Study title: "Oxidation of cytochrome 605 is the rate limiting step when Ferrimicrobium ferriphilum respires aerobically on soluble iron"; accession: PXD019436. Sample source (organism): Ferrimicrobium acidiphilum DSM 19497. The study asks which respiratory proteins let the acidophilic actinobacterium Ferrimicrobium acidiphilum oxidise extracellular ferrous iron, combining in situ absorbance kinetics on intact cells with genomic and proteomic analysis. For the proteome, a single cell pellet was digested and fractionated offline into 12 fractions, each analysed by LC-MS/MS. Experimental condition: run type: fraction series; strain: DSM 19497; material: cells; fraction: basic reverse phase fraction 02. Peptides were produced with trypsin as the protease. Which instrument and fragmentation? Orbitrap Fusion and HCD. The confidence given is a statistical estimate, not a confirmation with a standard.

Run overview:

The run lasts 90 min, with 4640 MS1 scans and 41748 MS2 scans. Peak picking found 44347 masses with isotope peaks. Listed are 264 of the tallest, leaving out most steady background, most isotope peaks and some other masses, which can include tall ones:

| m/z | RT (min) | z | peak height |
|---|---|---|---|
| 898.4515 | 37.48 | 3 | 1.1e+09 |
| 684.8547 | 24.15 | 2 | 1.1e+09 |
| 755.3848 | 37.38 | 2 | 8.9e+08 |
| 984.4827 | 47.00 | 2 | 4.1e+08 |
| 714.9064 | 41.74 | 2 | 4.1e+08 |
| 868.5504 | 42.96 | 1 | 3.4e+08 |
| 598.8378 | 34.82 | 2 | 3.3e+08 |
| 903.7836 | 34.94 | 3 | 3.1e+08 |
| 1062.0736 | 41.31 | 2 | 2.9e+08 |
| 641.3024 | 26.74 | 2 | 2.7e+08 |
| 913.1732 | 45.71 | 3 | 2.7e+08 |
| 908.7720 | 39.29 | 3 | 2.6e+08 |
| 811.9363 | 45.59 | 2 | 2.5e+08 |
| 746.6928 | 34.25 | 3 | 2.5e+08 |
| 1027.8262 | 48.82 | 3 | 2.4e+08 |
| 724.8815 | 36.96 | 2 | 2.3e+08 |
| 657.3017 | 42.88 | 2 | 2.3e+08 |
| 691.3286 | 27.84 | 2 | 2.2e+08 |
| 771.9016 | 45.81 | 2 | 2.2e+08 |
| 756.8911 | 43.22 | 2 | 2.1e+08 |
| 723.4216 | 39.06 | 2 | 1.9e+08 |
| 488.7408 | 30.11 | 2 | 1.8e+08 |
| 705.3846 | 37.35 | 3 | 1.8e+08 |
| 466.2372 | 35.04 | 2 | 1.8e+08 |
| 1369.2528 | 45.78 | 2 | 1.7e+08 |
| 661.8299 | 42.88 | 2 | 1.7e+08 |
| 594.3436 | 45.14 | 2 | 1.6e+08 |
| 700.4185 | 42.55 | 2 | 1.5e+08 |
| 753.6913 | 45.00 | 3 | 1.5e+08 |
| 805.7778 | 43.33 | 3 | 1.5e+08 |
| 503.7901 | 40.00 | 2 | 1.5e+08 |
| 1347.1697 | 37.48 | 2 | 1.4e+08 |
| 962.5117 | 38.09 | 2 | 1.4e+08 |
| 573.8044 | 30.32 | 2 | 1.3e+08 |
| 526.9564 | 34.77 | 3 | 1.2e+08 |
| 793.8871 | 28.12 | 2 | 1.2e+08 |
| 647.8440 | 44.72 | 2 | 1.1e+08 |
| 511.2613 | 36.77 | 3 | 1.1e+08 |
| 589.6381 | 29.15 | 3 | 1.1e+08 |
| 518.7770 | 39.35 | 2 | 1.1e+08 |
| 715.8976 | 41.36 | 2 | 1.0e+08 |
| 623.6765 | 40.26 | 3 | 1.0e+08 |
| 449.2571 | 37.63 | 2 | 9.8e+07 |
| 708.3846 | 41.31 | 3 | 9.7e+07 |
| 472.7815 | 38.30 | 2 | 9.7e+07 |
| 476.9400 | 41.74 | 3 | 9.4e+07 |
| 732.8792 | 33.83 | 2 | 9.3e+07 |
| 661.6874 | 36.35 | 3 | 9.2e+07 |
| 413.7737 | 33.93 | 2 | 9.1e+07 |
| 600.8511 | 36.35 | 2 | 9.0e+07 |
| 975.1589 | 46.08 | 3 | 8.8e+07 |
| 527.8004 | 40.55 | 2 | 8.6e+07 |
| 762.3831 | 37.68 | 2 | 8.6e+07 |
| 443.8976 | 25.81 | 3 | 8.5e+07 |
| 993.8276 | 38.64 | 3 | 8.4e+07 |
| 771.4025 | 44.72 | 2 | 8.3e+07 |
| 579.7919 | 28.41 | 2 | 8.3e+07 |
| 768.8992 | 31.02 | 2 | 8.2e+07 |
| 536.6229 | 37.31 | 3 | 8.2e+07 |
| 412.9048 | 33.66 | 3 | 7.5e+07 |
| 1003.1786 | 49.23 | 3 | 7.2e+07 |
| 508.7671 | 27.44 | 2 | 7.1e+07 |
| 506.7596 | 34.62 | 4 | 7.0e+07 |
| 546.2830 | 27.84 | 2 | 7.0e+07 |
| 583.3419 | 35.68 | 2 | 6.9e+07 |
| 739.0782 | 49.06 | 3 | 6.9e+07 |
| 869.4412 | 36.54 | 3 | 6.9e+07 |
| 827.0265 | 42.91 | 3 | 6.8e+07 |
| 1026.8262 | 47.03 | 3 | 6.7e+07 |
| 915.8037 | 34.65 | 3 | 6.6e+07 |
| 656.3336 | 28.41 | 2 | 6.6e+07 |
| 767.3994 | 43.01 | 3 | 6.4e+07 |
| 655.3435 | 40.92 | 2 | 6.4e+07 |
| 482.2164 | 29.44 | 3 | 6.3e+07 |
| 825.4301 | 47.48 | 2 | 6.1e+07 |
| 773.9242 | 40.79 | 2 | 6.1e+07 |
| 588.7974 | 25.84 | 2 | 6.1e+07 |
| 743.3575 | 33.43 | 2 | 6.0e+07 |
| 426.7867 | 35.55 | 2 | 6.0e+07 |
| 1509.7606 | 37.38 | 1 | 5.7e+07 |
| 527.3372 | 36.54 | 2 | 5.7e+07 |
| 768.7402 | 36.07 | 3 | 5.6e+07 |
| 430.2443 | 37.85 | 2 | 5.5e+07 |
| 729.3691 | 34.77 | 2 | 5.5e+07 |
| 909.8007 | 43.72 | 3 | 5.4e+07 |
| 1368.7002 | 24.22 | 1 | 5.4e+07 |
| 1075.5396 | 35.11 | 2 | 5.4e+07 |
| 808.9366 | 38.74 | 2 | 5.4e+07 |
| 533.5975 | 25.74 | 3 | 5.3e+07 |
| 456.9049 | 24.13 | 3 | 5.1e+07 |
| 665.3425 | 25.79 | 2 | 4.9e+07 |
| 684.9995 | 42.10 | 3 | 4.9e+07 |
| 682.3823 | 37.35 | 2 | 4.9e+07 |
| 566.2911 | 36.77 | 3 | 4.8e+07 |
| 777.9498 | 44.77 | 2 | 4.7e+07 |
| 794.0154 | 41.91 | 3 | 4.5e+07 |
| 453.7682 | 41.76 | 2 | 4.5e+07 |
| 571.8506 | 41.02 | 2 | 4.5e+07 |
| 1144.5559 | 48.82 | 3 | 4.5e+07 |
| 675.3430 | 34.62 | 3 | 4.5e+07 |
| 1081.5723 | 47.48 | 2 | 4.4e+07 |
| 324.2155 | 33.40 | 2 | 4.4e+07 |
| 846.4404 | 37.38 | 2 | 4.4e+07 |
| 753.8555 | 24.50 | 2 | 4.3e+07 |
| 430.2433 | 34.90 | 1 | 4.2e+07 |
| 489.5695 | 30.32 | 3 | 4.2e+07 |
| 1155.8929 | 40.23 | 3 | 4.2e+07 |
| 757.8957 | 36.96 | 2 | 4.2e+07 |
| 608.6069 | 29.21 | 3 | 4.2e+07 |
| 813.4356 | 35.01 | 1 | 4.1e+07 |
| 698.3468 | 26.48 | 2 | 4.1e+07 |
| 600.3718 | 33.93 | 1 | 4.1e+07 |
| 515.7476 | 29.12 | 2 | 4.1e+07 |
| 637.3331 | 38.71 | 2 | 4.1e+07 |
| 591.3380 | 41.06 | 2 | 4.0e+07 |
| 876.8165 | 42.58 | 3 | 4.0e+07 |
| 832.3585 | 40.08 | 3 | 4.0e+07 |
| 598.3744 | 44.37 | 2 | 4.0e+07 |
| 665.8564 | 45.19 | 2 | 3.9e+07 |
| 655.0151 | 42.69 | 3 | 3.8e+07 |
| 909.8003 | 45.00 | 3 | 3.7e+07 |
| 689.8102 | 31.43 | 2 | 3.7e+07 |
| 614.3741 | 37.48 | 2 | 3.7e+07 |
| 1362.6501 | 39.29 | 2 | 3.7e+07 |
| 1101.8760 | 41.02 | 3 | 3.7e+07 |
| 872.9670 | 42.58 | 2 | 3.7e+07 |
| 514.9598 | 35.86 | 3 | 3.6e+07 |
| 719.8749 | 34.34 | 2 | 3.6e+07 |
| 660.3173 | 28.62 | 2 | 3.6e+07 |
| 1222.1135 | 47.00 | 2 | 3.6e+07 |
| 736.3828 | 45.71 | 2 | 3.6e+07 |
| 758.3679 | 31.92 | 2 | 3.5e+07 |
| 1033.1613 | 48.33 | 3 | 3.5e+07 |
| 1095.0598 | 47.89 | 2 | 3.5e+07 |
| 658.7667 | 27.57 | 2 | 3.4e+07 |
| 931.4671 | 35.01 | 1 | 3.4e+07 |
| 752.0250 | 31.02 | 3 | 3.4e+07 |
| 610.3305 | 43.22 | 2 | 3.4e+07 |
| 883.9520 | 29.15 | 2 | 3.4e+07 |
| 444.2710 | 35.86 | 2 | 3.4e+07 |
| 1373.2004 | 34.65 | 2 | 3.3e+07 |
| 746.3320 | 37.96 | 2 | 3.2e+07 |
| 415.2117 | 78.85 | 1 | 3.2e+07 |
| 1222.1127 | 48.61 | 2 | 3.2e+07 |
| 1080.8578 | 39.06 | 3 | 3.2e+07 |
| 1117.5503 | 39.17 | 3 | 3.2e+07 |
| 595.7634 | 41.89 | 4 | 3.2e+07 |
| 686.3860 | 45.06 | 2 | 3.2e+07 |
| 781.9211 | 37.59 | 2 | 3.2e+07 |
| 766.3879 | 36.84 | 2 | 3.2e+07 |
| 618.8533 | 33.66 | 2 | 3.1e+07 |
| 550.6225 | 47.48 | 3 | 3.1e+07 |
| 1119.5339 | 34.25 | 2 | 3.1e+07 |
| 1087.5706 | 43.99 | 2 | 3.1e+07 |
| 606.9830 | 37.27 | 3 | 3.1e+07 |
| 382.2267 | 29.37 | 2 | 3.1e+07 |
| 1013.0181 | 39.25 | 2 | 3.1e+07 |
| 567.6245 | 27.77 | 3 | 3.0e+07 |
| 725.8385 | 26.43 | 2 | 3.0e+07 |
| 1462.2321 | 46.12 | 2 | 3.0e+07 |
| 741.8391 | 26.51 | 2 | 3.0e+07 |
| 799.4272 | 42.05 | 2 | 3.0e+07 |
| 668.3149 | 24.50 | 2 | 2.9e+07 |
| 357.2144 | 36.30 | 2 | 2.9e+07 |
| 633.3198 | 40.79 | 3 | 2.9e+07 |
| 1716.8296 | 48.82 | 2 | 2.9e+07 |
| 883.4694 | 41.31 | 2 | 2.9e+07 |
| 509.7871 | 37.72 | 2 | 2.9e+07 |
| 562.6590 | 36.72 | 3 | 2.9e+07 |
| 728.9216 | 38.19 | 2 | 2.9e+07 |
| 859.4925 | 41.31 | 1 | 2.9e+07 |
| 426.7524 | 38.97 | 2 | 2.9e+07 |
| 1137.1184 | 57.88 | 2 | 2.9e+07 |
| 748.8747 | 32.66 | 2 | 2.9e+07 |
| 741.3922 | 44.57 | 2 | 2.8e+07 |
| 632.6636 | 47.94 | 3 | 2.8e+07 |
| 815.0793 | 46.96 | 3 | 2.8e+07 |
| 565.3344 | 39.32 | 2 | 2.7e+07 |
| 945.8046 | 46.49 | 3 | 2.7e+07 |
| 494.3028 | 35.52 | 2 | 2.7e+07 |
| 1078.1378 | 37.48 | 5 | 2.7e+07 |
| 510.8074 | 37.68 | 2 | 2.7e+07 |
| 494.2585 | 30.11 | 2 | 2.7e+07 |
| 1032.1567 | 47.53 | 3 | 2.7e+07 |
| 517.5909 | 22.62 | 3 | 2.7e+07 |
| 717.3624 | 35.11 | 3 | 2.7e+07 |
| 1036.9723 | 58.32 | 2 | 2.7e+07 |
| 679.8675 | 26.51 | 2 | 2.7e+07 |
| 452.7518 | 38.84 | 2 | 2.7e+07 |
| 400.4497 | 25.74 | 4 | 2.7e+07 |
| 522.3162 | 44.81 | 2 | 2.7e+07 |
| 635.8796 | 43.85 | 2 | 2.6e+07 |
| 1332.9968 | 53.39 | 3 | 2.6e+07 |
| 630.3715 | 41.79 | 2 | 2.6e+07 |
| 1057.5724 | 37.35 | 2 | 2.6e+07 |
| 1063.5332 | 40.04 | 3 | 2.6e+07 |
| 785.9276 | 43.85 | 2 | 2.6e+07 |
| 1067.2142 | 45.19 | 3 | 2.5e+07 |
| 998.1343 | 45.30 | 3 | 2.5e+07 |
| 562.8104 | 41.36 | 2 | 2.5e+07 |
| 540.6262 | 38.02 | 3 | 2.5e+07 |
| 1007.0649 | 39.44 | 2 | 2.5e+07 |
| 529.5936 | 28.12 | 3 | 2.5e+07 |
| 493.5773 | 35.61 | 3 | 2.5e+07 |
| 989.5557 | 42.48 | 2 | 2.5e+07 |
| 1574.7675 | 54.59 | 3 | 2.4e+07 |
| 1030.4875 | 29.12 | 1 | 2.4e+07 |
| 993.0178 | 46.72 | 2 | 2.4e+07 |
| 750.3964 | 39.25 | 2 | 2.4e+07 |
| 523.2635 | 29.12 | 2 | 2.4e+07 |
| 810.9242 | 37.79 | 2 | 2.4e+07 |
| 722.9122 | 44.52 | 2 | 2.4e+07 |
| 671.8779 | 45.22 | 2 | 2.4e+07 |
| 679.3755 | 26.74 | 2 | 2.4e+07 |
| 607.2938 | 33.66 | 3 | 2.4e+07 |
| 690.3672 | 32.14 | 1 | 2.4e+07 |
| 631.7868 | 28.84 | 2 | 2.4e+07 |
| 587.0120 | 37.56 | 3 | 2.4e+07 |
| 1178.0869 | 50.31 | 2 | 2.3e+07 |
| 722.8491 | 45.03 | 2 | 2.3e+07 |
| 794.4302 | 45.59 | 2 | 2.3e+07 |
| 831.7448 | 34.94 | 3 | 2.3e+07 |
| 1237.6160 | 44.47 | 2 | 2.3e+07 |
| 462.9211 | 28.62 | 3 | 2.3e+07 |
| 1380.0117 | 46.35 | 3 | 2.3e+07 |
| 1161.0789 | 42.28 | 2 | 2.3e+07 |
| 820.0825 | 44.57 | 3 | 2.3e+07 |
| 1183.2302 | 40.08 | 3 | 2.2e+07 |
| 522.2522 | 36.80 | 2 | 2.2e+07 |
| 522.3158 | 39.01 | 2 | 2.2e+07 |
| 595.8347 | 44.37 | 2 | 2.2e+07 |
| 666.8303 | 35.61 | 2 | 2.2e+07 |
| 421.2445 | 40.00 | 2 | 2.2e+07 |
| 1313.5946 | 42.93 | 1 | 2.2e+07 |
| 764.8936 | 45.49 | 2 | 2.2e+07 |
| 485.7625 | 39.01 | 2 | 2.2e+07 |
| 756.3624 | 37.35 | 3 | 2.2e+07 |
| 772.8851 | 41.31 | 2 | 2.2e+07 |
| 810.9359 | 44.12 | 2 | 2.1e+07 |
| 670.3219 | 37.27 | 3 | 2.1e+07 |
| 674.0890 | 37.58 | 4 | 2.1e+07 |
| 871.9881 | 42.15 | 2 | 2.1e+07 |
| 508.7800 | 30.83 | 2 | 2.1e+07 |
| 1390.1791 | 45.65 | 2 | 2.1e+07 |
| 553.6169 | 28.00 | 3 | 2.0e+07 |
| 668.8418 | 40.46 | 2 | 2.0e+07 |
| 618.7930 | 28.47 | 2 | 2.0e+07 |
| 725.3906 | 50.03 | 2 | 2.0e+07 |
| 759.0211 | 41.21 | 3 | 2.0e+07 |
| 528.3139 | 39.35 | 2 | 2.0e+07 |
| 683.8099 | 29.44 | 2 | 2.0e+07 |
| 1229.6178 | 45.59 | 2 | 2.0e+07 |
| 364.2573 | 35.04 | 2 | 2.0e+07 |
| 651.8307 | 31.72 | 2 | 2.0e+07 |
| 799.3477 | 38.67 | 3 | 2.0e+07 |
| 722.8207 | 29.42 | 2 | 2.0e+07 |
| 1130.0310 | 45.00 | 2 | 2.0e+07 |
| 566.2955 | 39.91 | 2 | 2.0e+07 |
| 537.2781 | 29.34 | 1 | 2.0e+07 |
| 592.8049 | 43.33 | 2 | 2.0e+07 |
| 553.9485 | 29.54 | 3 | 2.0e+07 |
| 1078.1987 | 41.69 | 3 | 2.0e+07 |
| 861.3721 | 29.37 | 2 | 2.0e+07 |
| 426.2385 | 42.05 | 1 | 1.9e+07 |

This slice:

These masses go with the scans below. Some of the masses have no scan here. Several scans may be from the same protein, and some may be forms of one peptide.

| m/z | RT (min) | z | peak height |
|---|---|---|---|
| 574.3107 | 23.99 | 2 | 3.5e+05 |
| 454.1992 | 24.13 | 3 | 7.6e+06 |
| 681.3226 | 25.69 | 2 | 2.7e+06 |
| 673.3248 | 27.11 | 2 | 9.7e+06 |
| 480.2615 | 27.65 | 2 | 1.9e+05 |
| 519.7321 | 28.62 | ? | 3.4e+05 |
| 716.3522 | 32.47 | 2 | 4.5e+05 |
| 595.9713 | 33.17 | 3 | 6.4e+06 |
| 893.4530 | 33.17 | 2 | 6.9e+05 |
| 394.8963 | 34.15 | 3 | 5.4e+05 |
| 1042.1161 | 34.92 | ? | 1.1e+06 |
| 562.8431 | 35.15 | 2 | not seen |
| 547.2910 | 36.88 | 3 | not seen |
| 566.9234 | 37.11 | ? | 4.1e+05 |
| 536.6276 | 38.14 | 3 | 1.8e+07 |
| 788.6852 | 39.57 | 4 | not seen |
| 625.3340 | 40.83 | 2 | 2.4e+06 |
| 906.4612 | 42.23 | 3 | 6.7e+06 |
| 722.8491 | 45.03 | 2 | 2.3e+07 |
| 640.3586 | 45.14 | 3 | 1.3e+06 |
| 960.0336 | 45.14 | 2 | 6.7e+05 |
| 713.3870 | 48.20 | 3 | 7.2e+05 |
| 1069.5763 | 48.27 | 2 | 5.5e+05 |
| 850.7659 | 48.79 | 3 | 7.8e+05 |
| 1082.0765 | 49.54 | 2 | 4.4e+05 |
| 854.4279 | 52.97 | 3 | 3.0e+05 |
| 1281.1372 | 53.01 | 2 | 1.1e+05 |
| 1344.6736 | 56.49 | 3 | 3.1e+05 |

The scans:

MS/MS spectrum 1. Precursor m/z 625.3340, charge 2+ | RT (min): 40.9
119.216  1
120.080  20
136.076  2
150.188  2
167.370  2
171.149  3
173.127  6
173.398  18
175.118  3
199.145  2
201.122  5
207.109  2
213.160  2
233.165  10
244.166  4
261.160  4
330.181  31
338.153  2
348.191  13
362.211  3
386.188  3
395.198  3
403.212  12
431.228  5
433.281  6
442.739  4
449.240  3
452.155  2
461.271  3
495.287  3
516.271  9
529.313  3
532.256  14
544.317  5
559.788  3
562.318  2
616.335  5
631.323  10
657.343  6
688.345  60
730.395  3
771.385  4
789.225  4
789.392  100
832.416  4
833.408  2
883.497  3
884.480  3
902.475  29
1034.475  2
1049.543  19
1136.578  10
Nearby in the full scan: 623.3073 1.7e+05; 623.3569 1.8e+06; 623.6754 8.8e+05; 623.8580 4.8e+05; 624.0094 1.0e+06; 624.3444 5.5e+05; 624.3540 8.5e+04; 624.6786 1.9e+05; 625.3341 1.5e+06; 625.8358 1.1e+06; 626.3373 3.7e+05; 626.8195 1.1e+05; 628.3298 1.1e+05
Peak annotations:
175.118	y1 +R
403.212	y3 +PM
532.256	y4 +E
631.323	y5 +V
688.345	y6 +G
789.392	y7 +T
395.198	y7²⁺
902.475	y8 +L
1049.543	y9 +F
1136.578	y10 +S
201.122	b2 +LS
348.191	b3 +F
461.271	b4 +L
562.318	b5 +T
386.188	y3-NH3
771.385	y7-H2O
442.739	y8-H2O²⁺
516.271	y9-H2O²⁺
559.788	y10-H2O²⁺
330.181	b3-H2O
544.317	b5-H2O
173.127	a2
433.281	a4
616.335	precursor-H2O²⁺
233.165	FL-CO internal
261.160	FL internal
449.240	SFLT internal
120.080	F immonium
Ranked matches:
#1 LSFLTGVEPMR, 0.99
From: GTPase Der (der, A0A0D8FRW3)

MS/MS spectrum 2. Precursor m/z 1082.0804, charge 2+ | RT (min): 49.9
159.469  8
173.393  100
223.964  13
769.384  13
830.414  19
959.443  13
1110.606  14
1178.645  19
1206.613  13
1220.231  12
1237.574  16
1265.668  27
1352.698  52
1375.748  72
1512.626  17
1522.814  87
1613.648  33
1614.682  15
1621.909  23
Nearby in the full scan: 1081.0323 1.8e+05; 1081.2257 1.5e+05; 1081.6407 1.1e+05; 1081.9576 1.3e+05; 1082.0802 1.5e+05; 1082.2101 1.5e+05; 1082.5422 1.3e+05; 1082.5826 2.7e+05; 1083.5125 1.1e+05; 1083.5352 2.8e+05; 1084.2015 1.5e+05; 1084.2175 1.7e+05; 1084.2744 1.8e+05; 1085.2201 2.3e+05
Peak annotations:
1178.645	y12
1265.668	y13 +S
1352.698	y14 +S
1522.814	y16 +GI
1621.909	y17 +V
Ranked matches:
#1 EEGLLVGISSGAATYAALELAK, 0.60
#2 another sequence or form, 0.40
From: Cysteine synthase (cysK1, A0A0D8FRU4), if the peptide is right

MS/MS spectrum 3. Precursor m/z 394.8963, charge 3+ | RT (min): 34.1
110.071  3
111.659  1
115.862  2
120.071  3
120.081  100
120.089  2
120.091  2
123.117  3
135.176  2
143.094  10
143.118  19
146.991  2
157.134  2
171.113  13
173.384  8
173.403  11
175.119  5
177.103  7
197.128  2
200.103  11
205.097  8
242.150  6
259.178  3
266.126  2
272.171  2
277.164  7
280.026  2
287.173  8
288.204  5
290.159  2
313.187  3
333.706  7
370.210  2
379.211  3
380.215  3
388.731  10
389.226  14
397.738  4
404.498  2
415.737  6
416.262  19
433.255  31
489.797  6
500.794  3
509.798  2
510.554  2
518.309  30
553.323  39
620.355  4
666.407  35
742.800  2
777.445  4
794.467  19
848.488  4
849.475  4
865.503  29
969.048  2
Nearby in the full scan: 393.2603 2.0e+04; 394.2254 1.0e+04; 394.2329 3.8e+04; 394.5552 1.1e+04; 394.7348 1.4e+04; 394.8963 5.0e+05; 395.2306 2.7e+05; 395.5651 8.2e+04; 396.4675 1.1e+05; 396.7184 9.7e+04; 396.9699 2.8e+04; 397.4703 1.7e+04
Peak annotations:
175.119	y1 +R
288.204	y2 +L
416.262	y3 +Q
553.323	y4 +H
277.164	y4²⁺
666.407	y5 +L
333.706	y5²⁺
794.467	y6 +Q
397.738	y6²⁺
865.503	y7 +A
433.255	y7²⁺
489.797	y8²⁺ +I
518.309	y9²⁺ +G
205.097	b2 +FG
777.445	y6-NH3
509.798	y9-NH3²⁺
177.103	a2
143.118	GI-CO internal
171.113	GI internal
200.103	AQ internal
242.150	QL internal
266.126	HQ internal
313.187	IAQ internal
370.210	GIAQ internal
379.211	QLH internal
110.071	H immonium
120.081	F immonium
Ranked matches:
#1 FGIAQLHQLR, 0.99
From: ATP-dependent DNA helicase RecG (recG, A0A0D8FYG0)

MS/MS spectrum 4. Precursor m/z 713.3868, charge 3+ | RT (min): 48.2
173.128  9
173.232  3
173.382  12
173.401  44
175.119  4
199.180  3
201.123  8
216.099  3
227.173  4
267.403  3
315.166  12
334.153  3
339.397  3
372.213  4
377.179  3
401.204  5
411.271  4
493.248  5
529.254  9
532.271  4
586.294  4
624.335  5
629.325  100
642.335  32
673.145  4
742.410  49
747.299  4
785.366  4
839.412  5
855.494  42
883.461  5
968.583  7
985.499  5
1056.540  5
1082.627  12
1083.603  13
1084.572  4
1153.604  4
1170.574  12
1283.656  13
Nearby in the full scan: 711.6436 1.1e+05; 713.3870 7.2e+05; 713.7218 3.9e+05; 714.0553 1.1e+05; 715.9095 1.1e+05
Peak annotations:
175.119	y1 +R
532.271	y4 +LED
629.325	y5 +P
315.166	y5²⁺
742.410	y6 +L
855.494	y7 +L
968.583	y8 +L
1082.627	y9 +N
201.123	b2 +SL
401.204	b4 +AE
529.254	b5 +Q
985.499	b9
1056.540	b10 +A
1170.574	b11 +N
1283.656	b12 +L
624.335	b6-H2O
173.128	a2
216.099	SQ internal
Ranked matches:
#1 SLAEQLSQQANLLLPLEDR, 0.99
From: Chromosome partition protein Smc (smc1, A0A0D8FW87)

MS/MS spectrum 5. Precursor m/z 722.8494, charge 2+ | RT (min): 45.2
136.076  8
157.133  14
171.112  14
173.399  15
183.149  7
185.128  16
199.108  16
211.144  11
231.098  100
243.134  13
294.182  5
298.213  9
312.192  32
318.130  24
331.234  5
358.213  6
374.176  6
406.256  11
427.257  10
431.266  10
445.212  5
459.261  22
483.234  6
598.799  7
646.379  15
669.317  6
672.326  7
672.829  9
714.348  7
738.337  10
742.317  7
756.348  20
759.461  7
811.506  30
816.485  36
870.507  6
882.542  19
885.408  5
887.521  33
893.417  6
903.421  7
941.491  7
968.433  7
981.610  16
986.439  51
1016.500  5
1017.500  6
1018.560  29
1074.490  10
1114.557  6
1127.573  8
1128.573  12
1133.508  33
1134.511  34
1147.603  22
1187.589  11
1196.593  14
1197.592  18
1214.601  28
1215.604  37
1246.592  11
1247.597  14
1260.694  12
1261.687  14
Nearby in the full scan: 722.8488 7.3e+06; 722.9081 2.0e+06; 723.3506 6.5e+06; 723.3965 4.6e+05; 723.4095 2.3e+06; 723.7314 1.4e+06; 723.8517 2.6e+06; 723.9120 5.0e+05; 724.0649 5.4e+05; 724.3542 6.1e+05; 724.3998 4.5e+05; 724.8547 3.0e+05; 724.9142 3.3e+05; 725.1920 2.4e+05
Peak annotations: no assignments
Ranked matches: no confident match
Several fragments fit a peptide of similar m/z: AILEMAGITDVLAK, 2+, precursor 722.91. Ions: b2 185.128, b3 298.213, y3 331.234, b4 427.257, y6 646.379, y7 759.461, y8 816.485, y9 887.521, y10 1018.560, y11 1147.603, y12 1260.694

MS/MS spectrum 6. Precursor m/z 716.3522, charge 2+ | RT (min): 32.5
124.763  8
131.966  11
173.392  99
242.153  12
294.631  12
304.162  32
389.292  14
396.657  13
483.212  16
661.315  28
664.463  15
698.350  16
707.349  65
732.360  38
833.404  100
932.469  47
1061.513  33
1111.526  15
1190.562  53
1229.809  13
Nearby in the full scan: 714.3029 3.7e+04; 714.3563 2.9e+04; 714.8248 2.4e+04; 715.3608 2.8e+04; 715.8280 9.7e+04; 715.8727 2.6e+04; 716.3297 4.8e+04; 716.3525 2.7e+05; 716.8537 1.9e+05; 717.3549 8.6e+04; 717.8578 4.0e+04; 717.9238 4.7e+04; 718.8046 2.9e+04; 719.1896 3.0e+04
Peak annotations:
304.162	y2 +ER
661.315	y5 +Q(+0.98)LD
732.360	y6 +A
833.404	y7 +T
932.469	y8 +V
1061.513	y9 +E
1190.562	y10 +E
242.153	b2 +QL
483.212	b4-NH3
1111.526	b10-NH3
707.349	precursor-H2O²⁺
Ranked matches:
#1 QLEEVTAQ(+0.98)LDER, 0.95
From: Chromosome partition protein Smc (smc1, A0A0D8FW87)

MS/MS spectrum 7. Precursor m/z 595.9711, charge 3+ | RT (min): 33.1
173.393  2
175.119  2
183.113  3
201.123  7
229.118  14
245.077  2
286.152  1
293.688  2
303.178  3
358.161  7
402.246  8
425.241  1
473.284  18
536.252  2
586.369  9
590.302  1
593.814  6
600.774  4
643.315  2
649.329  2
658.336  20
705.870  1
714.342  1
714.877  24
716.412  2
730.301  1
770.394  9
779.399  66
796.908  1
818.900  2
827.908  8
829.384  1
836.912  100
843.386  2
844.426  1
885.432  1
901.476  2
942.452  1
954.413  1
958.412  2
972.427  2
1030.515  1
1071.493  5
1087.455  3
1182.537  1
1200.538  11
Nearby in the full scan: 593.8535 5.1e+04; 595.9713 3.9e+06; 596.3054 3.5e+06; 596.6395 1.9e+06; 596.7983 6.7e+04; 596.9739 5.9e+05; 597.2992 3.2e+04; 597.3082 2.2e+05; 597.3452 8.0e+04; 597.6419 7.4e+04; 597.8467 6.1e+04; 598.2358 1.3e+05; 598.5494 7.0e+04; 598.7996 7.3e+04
Peak annotations:
175.119	y1 +R
303.178	y2 +Q
402.246	y3 +V
473.284	y4 +A
586.369	y5 +L
293.688	y5²⁺
901.476	y8 +GEE
1030.515	y9 +E
593.814	y10²⁺ +R
658.336	y11²⁺ +E
714.877	y12²⁺ +L
779.399	y13²⁺ +E
836.912	y14²⁺ +D
229.118	b2 +ID
358.161	b3 +E
885.432	b7
942.452	b8 +G
1071.493	b9 +E
536.252	b9²⁺
1200.538	b10 +E
600.774	b10²⁺
286.152	y2-NH3
649.329	y11-H2O²⁺
705.870	y12-H2O²⁺
770.394	y13-H2O²⁺
827.908	y14-H2O²⁺
1182.537	b10-H2O
201.123	a2
590.302	precursor-NH3³⁺
245.077	DE internal
Ranked matches:
#1 IDELEREGEELAVQR, 0.99
From: Chromosome partition protein Smc (smc1, A0A0D8FW87)

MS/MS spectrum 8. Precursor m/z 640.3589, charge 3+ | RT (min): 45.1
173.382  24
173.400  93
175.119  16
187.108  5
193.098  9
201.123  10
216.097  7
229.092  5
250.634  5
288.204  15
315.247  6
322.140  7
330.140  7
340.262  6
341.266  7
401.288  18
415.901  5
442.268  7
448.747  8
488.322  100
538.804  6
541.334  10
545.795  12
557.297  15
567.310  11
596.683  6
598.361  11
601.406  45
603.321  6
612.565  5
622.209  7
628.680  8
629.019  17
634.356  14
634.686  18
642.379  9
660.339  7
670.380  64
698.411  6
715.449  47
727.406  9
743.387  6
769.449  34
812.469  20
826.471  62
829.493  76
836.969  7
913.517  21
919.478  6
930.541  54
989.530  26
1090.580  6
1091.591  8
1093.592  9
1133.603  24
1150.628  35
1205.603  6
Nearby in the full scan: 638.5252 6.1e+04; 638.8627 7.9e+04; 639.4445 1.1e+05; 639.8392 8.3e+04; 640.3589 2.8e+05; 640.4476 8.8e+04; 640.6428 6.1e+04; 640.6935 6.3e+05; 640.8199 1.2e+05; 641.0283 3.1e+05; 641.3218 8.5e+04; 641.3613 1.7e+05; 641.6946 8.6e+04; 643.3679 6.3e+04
Peak annotations:
175.119	y1 +R
288.204	y2 +I
401.288	y3 +L
488.322	y4 +S
601.406	y5 +L
715.449	y6 +N
829.493	y7 +N
930.541	y8 +T
1150.628	y10 +GY
557.297	b5
670.380	b6 +I
769.449	b7 +V
826.471	b8 +G
989.530	b9 +Y
1090.580	b10 +T
545.795	b10²⁺
812.469	y7-NH3
913.517	y8-NH3
1133.603	y10-NH3
836.969	y15-H2O²⁺
201.123	a2
634.356	precursor-H2O³⁺
634.686	precursor-NH3³⁺
216.097	TN internal
229.092	NN internal
322.140	GYT internal
330.140	TNN internal
442.268	LKAE internal
1091.591	b10 13C
Ranked matches:
#1 DLKAEIVGYTNNLSLIR, 0.99
From: Uncharacterized protein (FEAC_13880, A0A0D8FUV0)

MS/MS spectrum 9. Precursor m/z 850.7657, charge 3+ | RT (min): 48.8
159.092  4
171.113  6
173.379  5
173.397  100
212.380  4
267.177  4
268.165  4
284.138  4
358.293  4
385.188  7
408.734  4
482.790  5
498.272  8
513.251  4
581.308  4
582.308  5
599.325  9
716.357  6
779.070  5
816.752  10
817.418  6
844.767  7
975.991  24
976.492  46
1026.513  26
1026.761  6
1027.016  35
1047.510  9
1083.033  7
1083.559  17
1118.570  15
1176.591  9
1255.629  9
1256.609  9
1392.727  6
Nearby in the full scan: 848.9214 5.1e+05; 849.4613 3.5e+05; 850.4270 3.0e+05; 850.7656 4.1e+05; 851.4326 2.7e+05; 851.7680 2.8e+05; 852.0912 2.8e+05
Peak annotations:
1047.510	y9
1118.570	y10 +A
1255.629	y11 +H
975.991	y18²⁺
1026.513	y19²⁺ +T
1083.033	y20²⁺ +L
816.752	y22³⁺ +PW
385.188	b3 +TPW
498.272	b4 +L
599.325	b5 +T
716.357	b13²⁺
581.308	b5-H2O
171.113	a2
844.767	precursor-NH3³⁺
159.092	W immonium
582.308	b5-H2O 13C
976.492	y18²⁺ 13C
1027.016	y19²⁺ 13C
Ranked matches:
#1 TPWLTPDIADAIHASFEANPNLR via the M+1 peak, 0.90
From: Coproporphyrin III ferrochelatase (hemH, A0A0D8FWQ5)

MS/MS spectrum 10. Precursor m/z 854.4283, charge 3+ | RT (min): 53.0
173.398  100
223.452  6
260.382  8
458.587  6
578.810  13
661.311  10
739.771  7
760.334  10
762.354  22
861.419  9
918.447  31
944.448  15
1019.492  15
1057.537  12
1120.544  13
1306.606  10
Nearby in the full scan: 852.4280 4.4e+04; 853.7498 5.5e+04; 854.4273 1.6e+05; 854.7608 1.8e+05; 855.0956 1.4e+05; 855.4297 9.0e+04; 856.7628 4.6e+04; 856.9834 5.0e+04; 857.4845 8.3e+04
Peak annotations:
661.311	y5
762.354	y6 +T
861.419	y7 +V
918.447	y8 +G
1019.492	y9 +T
1120.544	y10 +T
1306.606	y12 +DA
760.334	b7
944.448	b9 +AI
1057.537	b10 +L
Ranked matches:
#1 AIDSC(+57.02)NVAILVVDATTGVTGWDQR, 0.90
From: GTPase Der (der, A0A0D8FRW3)

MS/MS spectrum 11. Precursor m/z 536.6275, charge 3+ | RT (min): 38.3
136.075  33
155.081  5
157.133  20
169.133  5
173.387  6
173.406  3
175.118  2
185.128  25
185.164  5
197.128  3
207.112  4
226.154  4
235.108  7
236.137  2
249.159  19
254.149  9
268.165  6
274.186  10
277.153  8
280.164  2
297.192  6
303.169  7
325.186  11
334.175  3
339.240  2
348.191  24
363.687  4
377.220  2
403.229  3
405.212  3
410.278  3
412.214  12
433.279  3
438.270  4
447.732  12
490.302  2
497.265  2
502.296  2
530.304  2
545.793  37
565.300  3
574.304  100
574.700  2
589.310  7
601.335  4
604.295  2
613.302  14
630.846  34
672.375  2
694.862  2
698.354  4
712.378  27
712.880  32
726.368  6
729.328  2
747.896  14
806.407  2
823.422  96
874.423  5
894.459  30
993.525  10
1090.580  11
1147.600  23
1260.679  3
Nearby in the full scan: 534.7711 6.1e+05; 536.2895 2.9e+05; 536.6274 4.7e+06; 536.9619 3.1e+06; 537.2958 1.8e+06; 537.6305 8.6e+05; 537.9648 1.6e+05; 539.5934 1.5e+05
Peak annotations:
175.118	y1 +R
274.186	y2 +V
403.229	y3 +E
589.310	y4 +W
726.368	y5 +H
363.687	y5²⁺
823.422	y6 +P
412.214	y6²⁺
894.459	y7 +A
447.732	y7²⁺
993.525	y8 +V
497.265	y8²⁺
1090.580	y9 +P
545.793	y9²⁺
1147.600	y10 +G
574.304	y10²⁺
1260.679	y11 +L
630.846	y11²⁺
712.378	y12²⁺ +Y
747.896	y13²⁺ +A
185.128	b2 +IA
348.191	b3 +Y
565.300	y10-H2O²⁺
157.133	a2
155.081	GP internal
169.133	PV-CO internal
197.128	PV internal
207.112	AY-CO internal
235.108	AY internal
249.159	YL-CO internal
254.149	GPV internal
268.165	LGP internal
277.153	YL internal
325.186	GPVA internal
334.175	YLG internal
405.212	AYLG internal
136.075	Y immonium
712.880	y12²⁺ 13C
Ranked matches:
#1 IAYLGPVAPHWEVR, 0.99
From: Uncharacterized protein (FEAC_18700, A0A0D8FTE0)

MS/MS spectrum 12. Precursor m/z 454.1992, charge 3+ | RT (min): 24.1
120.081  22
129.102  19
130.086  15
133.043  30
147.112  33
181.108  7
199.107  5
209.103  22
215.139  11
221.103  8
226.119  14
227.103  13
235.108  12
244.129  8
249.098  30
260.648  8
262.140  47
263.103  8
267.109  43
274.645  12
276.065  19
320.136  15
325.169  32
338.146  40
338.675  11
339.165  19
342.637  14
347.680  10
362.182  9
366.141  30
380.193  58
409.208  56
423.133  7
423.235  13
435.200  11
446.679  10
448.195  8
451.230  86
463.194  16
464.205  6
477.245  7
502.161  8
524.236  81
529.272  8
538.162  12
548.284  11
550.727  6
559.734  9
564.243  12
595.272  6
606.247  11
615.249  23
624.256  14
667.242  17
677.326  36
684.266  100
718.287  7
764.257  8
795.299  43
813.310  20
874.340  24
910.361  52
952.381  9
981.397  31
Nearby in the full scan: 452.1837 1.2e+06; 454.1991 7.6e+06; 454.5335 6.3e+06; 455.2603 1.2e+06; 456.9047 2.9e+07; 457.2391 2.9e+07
Peak annotations:
147.112	y1 +K
262.140	y2 +D
409.208	y3 +F
524.236	y4 +D
684.266	y5 +C(+57.02)
342.637	y5²⁺
813.310	y6 +E
910.361	y7 +P
981.397	y8 +A
559.734	y9²⁺ +H
624.256	y10²⁺ +E
380.193	b3 +LEH
451.230	b4 +A
226.119	b4²⁺
548.284	b5 +P
274.645	b5²⁺
677.326	b6 +E
339.165	b6²⁺
952.381	b8 +C(+57.02)D
129.102	y1-H2O
130.086	y1-NH3
244.129	y2-H2O
667.242	y5-NH3
795.299	y6-H2O
446.679	y7-H2O²⁺
550.727	y9-H2O²⁺
615.249	y10-H2O²⁺
362.182	b3-H2O
215.139	a2
423.235	a4
448.195	precursor-H2O³⁺
181.108	HA-CO internal
199.107	PE-CO internal
209.103	HA internal
227.103	PE internal
235.108	DF-CO internal
249.098	EH-H2O internal
263.103	DF internal
267.109	EH internal
276.065	C(+57.02)D internal
320.136	EHA-H2O internal
338.146	EHA internal
423.133	C(+57.02)DF internal
435.200	EHAP internal
502.161	PEC(+57.02)D internal
538.162	C(+57.02)DFD internal
764.257	PEC(+57.02)DFD internal
120.081	F immonium
133.043	C(cam) immonium
Ranked matches:
#1 LEHAPEC(+57.02)DFDK, 0.99
From: Uncharacterized protein (FEAC_13880, A0A0D8FUV0)

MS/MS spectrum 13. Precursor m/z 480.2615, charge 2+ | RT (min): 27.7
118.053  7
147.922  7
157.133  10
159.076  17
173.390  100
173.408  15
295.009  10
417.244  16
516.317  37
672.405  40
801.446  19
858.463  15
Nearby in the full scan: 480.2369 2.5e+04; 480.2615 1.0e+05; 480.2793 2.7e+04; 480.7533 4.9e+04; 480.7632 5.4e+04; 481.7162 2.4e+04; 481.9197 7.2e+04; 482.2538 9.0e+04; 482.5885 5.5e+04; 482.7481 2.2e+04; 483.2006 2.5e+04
Peak annotations:
417.244	y3 +ELR
516.317	y4 +V
672.405	y6 +GV
801.446	y7 +E
858.463	y8 +G
159.076	b2 +TG
Ranked matches:
#1 TGEGVVELR, 0.99
From: GTPase Era (era, A0A0D8FRS9)

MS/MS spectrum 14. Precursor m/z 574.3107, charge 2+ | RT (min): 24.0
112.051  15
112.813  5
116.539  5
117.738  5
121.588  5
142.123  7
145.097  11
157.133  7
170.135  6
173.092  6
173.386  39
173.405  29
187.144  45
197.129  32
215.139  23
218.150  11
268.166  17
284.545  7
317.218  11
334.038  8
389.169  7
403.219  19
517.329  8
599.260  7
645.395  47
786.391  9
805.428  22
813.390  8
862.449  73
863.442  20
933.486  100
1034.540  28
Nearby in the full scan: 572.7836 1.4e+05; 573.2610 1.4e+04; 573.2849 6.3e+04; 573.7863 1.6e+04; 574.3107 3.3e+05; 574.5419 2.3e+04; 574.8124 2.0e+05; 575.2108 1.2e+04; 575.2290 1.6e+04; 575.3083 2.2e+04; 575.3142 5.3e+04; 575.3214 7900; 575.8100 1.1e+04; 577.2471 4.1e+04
Peak annotations:
218.150	y2 +AK
317.218	y3 +V
517.329	y5 +TV
645.395	y7 +GA
805.428	y8 +C(+57.02)
403.219	y8²⁺
862.449	y9 +G
933.486	y10 +A
1034.540	y11 +T
215.139	b2 +LT
197.129	b2-H2O
268.166	b3-H2O
813.390	b9-H2O
187.144	a2
145.097	TA-CO internal
173.092	TA internal
Ranked matches:
#1 LTAGC(+57.02)GATVVAK, 0.99
From: Cysteine synthase (cysK1, A0A0D8FRU4)

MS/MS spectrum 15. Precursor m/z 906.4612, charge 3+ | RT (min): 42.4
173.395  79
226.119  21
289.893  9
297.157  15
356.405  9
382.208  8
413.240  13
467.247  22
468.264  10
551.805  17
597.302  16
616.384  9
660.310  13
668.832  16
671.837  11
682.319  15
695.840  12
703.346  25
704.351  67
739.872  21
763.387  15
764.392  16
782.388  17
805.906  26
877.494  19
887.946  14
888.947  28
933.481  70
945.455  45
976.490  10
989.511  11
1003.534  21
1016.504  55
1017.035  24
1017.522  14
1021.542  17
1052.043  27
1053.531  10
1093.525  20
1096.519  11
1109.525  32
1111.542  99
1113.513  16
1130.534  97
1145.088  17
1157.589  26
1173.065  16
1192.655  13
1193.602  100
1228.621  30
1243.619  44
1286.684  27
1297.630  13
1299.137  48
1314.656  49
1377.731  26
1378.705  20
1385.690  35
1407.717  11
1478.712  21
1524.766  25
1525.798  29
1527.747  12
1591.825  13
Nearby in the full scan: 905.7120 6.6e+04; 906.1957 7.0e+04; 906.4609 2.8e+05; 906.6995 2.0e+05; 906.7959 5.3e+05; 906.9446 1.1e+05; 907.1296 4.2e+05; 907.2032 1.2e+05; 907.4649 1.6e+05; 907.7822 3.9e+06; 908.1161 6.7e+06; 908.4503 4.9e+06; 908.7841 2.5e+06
Peak annotations:
933.481	y10
467.247	y10²⁺
1193.602	y12 +PY
597.302	y12²⁺
764.392	b7
877.494	b8 +L
1021.542	b10 +GS
1377.731	b14
1524.766	b15 +F
1003.534	b10-H2O
551.805	b11-H2O²⁺
989.511	b20-H2O²⁺
Ranked matches:
#1 HQGTIINLGSVAGEFPYPGGNVYGAAK, 0.60
#2 another sequence or form, 0.40
From: NADP-dependent 3-hydroxy acid dehydrogenase YdfG (ydfG, A0A0D8FRX9), if the peptide is right

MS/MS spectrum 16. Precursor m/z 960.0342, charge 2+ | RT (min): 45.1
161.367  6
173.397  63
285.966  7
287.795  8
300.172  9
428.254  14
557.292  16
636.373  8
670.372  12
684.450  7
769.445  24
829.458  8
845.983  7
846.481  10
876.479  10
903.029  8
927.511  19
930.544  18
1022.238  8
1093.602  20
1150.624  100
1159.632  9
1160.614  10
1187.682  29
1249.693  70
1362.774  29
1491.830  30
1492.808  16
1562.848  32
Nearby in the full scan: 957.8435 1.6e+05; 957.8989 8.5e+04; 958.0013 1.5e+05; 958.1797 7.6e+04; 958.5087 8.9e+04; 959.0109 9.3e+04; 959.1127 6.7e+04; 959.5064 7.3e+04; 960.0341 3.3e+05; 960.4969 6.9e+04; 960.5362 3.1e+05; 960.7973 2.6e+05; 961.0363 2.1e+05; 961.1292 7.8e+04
Same neutral mass as scan 8, at another charge and at about the same time. The peaks in common include scan 8's b5, b6, b7, y8 and y10.
Peak annotations:
930.544	y8
1093.602	y9 +Y
1150.624	y10 +G
1249.693	y11 +V
1362.774	y12 +I
1491.830	y13 +E
1562.848	y14 +A
845.983	y15²⁺ +K
428.254	b4
557.292	b5 +E
670.372	b6 +I
769.445	b7 +V
846.481	y15²⁺ 13C
Ranked matches:
#1 DLKAEIVGYTNNLSLIR, 0.99
From: Uncharacterized protein (FEAC_13880, A0A0D8FUV0)

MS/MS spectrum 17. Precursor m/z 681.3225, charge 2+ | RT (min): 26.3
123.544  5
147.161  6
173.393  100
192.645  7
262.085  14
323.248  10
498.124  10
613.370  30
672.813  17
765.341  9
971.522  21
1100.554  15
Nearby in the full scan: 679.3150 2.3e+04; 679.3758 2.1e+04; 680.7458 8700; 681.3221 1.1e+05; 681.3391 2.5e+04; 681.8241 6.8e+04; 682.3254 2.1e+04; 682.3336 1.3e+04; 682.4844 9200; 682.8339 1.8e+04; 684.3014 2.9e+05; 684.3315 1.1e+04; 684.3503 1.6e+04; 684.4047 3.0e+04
Peak annotations:
613.370	y5
971.522	y8 +TEQ
1100.554	y9 +E
262.085	b2 +M(+15.99)N
672.813	precursor-NH3²⁺
Ranked matches:
#1 M(+15.99)NETEQPVEIR, 0.90
From: Uncharacterized protein (FEAC_18700, A0A0D8FTE0)

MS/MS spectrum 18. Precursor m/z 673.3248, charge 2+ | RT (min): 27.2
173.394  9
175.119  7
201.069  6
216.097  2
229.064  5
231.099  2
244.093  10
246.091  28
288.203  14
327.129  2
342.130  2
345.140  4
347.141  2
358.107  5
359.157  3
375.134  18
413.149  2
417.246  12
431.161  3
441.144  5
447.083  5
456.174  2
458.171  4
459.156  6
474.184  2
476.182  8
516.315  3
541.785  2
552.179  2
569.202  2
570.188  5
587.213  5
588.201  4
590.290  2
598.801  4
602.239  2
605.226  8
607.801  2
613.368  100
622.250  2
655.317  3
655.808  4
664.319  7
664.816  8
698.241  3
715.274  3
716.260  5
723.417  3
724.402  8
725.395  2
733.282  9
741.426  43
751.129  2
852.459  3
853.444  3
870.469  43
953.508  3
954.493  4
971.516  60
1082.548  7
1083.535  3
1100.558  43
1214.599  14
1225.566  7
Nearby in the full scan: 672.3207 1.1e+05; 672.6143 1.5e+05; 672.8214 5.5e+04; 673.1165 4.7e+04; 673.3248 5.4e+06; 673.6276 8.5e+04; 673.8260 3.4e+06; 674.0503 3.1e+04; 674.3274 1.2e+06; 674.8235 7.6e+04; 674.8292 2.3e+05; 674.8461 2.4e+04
Relative to scan 17, the neutral mass is about 16.00 Da lighter. Recurring here: scan 17's y5, y8 and y9. Moved by the same mass: that scan's b2 to 246.091.
Peak annotations:
175.119	y1 +R
288.203	y2 +I
417.246	y3 +E
516.315	y4 +V
613.368	y5 +P
741.426	y6 +Q
870.469	y7 +E
971.516	y8 +T
1100.558	y9 +E
1214.599	y10 +N
607.801	y10²⁺
246.091	b2 +MN
375.134	b3 +E
476.182	b4 +T
605.226	b5 +E
733.282	b6 +Q
723.417	y6-H2O
724.402	y6-NH3
852.459	y7-H2O
853.444	y7-NH3
953.508	y8-H2O
954.493	y8-NH3
1082.548	y9-H2O
1083.535	y9-NH3
598.801	y10-H2O²⁺
229.064	b2-NH3
358.107	b3-NH3
458.171	b4-H2O
459.156	b4-NH3
587.213	b5-H2O
588.201	b5-NH3
715.274	b6-H2O
716.260	b6-NH3
347.141	a3
664.319	precursor-H2O²⁺
664.816	precursor-NH3²⁺
216.097	NE-CO internal
231.099	ET internal
244.093	NE internal
327.129	NET-H2O internal
345.140	NET internal
359.157	TEQ internal
474.184	NETE internal
Ranked matches:
#1 MNETEQPVEIR, 0.99
From: Uncharacterized protein (FEAC_18700, A0A0D8FTE0)

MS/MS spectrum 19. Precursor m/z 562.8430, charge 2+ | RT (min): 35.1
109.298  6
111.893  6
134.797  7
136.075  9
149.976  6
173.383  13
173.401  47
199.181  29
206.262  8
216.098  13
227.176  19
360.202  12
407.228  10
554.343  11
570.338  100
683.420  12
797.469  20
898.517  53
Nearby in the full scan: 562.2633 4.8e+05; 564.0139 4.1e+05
Peak annotations:
360.202	y3 +GQR
570.338	y5 +PI
683.420	y6 +L
797.469	y7 +N
898.517	y8 +T
227.176	b2 +LL
199.181	a2
216.098	TN internal
Ranked matches:
#1 LLTNLPIGQR, 0.99
From: DUF998 domain-containing protein (FEAC_11260, A0A0D8FV74)

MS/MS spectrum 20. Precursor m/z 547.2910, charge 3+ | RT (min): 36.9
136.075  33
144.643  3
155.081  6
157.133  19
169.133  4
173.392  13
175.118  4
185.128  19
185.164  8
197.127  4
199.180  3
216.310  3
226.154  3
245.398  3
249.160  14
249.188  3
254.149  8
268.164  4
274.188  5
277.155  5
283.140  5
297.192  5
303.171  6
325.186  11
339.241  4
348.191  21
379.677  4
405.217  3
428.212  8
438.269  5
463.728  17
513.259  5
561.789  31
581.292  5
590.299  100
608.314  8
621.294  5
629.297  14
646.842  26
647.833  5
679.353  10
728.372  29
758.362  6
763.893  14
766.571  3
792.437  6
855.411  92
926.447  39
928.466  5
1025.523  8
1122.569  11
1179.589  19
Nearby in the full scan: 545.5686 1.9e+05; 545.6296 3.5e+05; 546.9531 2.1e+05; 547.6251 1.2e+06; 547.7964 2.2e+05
Compared with scan 11, the neutral mass is about 31.99 Da heavier. Recurring here: that scan's b2, b3, y1 and y2. Moved by the same mass, divided by the ion's charge: scan 11's y4 to 621.294, y5 to 758.362, y5²⁺ to 379.677, y6 to 855.411, y6²⁺ to 428.212.
Peak annotations:
175.118	y1 +R
274.188	y2 +V
621.294	y4 +W(+31.99)E
758.362	y5 +H
379.677	y5²⁺
855.411	y6 +P
428.212	y6²⁺
926.447	y7 +A
463.728	y7²⁺
1025.523	y8 +V
513.259	y8²⁺
1122.569	y9 +P
561.789	y9²⁺
1179.589	y10 +G
590.299	y10²⁺
646.842	y11²⁺ +L
728.372	y12²⁺ +Y
763.893	y13²⁺ +A
185.128	b2 +IA
348.191	b3 +Y
581.292	y10-H2O²⁺
157.133	a2
155.081	GP internal
169.133	PV-CO internal
197.127	PV internal
249.160	YL-CO internal
254.149	GPV internal
268.164	LGP internal
277.155	YL internal
325.186	GPVA internal
136.075	Y immonium
Ranked matches:
#1 IAYLGPVAPHW(+31.99)EVR, 0.90
From: Uncharacterized protein (FEAC_18700, A0A0D8FTE0)

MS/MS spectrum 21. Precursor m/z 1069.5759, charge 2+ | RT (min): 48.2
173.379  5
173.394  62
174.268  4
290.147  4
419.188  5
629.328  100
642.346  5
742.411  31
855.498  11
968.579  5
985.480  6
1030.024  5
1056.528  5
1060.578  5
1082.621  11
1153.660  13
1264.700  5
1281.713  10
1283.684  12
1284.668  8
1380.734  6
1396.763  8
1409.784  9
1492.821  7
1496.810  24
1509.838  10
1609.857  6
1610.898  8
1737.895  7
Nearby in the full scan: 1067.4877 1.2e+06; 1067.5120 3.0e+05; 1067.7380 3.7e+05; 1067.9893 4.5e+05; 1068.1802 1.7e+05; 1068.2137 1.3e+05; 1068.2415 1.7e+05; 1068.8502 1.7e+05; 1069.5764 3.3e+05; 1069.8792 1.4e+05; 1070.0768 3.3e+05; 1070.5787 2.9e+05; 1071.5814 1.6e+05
The same neutral mass as scan 4, in a different charge state and at about the same time. The peaks in common include scan 4's b9, b10, b12, y5, y6, y7, y8 and y9.
Peak annotations:
290.147	y2 +DR
419.188	y3 +E
629.328	y5 +PL
742.411	y6 +L
855.498	y7 +L
968.579	y8 +L
1082.621	y9 +N
1153.660	y10 +A
1281.713	y11 +Q
1409.784	y12 +Q
1496.810	y13 +S
642.346	b6
985.480	b9 +SQQ
1056.528	b10 +A
1283.684	b12 +NL
1396.763	b13 +L
1509.838	b14 +L
1264.700	y11-NH3
1492.821	b14-NH3
1060.578	precursor-H2O²⁺
Ranked matches:
#1 SLAEQLSQQANLLLPLEDR, 0.99
From: Chromosome partition protein Smc (smc1, A0A0D8FW87)

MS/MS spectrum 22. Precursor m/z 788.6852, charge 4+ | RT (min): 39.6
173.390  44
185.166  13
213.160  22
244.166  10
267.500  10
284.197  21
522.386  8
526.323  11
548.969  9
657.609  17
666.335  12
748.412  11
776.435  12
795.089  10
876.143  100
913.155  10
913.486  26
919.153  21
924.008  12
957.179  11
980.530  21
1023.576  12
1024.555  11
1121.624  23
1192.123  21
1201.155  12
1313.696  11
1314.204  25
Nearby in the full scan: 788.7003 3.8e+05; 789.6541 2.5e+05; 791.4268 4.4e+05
Peak annotations:
244.166	y2 +PK
1023.576	y21²⁺
1121.624	y23²⁺ +PV
1313.696	y27²⁺
876.143	y27³⁺
919.153	y28³⁺ +E
980.530	y30³⁺ +AI
213.160	b2 +IV
284.197	b3 +A
526.323	b5 +IE
1024.555	b21-NH3²⁺
185.166	a2
1314.204	y27²⁺ 13C
Ranked matches:
#1 IVAIEPEASPVLSGGQKGPHPIQ(+0.98)GIGAGFVPK, 0.25
#2 IVAIEPEASPVLSGGQ(+0.98)KGPHPIQGIGAGFVPK, 0.25
#3 another sequence or form, 0.50
Same sequence; the site is what is uncertain.
From: Cysteine synthase (cysK1, A0A0D8FRU4), if the peptide is right

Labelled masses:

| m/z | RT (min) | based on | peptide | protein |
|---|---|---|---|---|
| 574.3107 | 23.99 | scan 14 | LTAGC(+57.02)GATVVAK | cysK1 |
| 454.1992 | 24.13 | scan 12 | LEHAPEC(+57.02)DFDK | Uncharacterized protein (A0A0D8FUV0) |
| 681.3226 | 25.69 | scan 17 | M(+15.99)NETEQPVEIR | Uncharacterized protein (A0A0D8FTE0) |
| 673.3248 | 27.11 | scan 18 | MNETEQPVEIR | Uncharacterized protein (A0A0D8FTE0) |
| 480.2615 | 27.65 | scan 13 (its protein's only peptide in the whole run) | TGEGVVELR | era (rests on one peptide) |
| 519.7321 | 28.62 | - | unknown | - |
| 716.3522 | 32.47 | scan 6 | QLEEVTAQ(+0.98)LDER | smc1 |
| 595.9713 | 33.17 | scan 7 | IDELEREGEELAVQR | smc1 |
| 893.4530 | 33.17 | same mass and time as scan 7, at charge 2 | IDELEREGEELAVQR | smc1 |
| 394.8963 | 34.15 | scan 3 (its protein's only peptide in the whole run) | FGIAQLHQLR | recG (rests on one peptide) |
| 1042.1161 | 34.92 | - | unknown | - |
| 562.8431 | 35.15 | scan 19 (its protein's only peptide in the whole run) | LLTNLPIGQR | DUF998 domain-containing protein (A0A0D8FV74) (rests on one peptide) |
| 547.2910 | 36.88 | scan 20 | IAYLGPVAPHW(+31.99)EVR | Uncharacterized protein (A0A0D8FTE0) |
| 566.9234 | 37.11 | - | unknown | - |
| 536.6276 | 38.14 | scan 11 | IAYLGPVAPHWEVR | Uncharacterized protein (A0A0D8FTE0) |
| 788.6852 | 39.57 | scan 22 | IVAIEPEASPVLSGGQKGPHPIQ(+0.98)GIGAGFVPK (only a guess) | cysK1, if the peptide is right |
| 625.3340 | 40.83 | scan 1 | LSFLTGVEPMR | der |
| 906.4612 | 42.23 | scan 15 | HQGTIINLGSVAGEFPYPGGNVYGAAK (uncertain) | ydfG, if the peptide is right |
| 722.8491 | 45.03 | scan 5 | unknown | - |
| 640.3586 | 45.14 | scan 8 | DLKAEIVGYTNNLSLIR | Uncharacterized protein (A0A0D8FUV0) |
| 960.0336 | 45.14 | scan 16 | DLKAEIVGYTNNLSLIR | Uncharacterized protein (A0A0D8FUV0) |
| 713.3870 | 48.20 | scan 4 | SLAEQLSQQANLLLPLEDR | smc1 |
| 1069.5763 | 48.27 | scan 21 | SLAEQLSQQANLLLPLEDR | smc1 |
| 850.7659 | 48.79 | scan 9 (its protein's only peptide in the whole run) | TPWLTPDIADAIHASFEANPNLR via the M+1 peak | hemH (rests on one peptide) |
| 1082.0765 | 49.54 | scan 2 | EEGLLVGISSGAATYAALELAK (uncertain) | cysK1, if the peptide is right |
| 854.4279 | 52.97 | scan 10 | AIDSC(+57.02)NVAILVVDATTGVTGWDQR | der |
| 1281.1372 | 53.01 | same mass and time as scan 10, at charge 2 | AIDSC(+57.02)NVAILVVDATTGVTGWDQR | der |
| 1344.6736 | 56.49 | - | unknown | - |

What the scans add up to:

- Scans 1 and 10: 2 peptides of GTPase Der (der, A0A0D8FRW3). These scans cover residues 281-304 and 342-352 of its 454 residues.
- Scans 4, 6, 7 and 21: 3 peptides of Chromosome partition protein Smc (smc1, A0A0D8FW87). These scans cover residues 335-349, 713-724 and 800-818 of its 1128 residues.
- Scans 8, 12 and 16: 2 peptides of Uncharacterized protein (FEAC_13880, A0A0D8FUV0). These scans cover residues 176-186 and 258-274 of its 305 residues.
- Scans 11, 17, 18 and 20: 2 peptides of Uncharacterized protein (FEAC_18700, A0A0D8FTE0). These scans cover residues 1-11 and 16-29 of its 85 residues.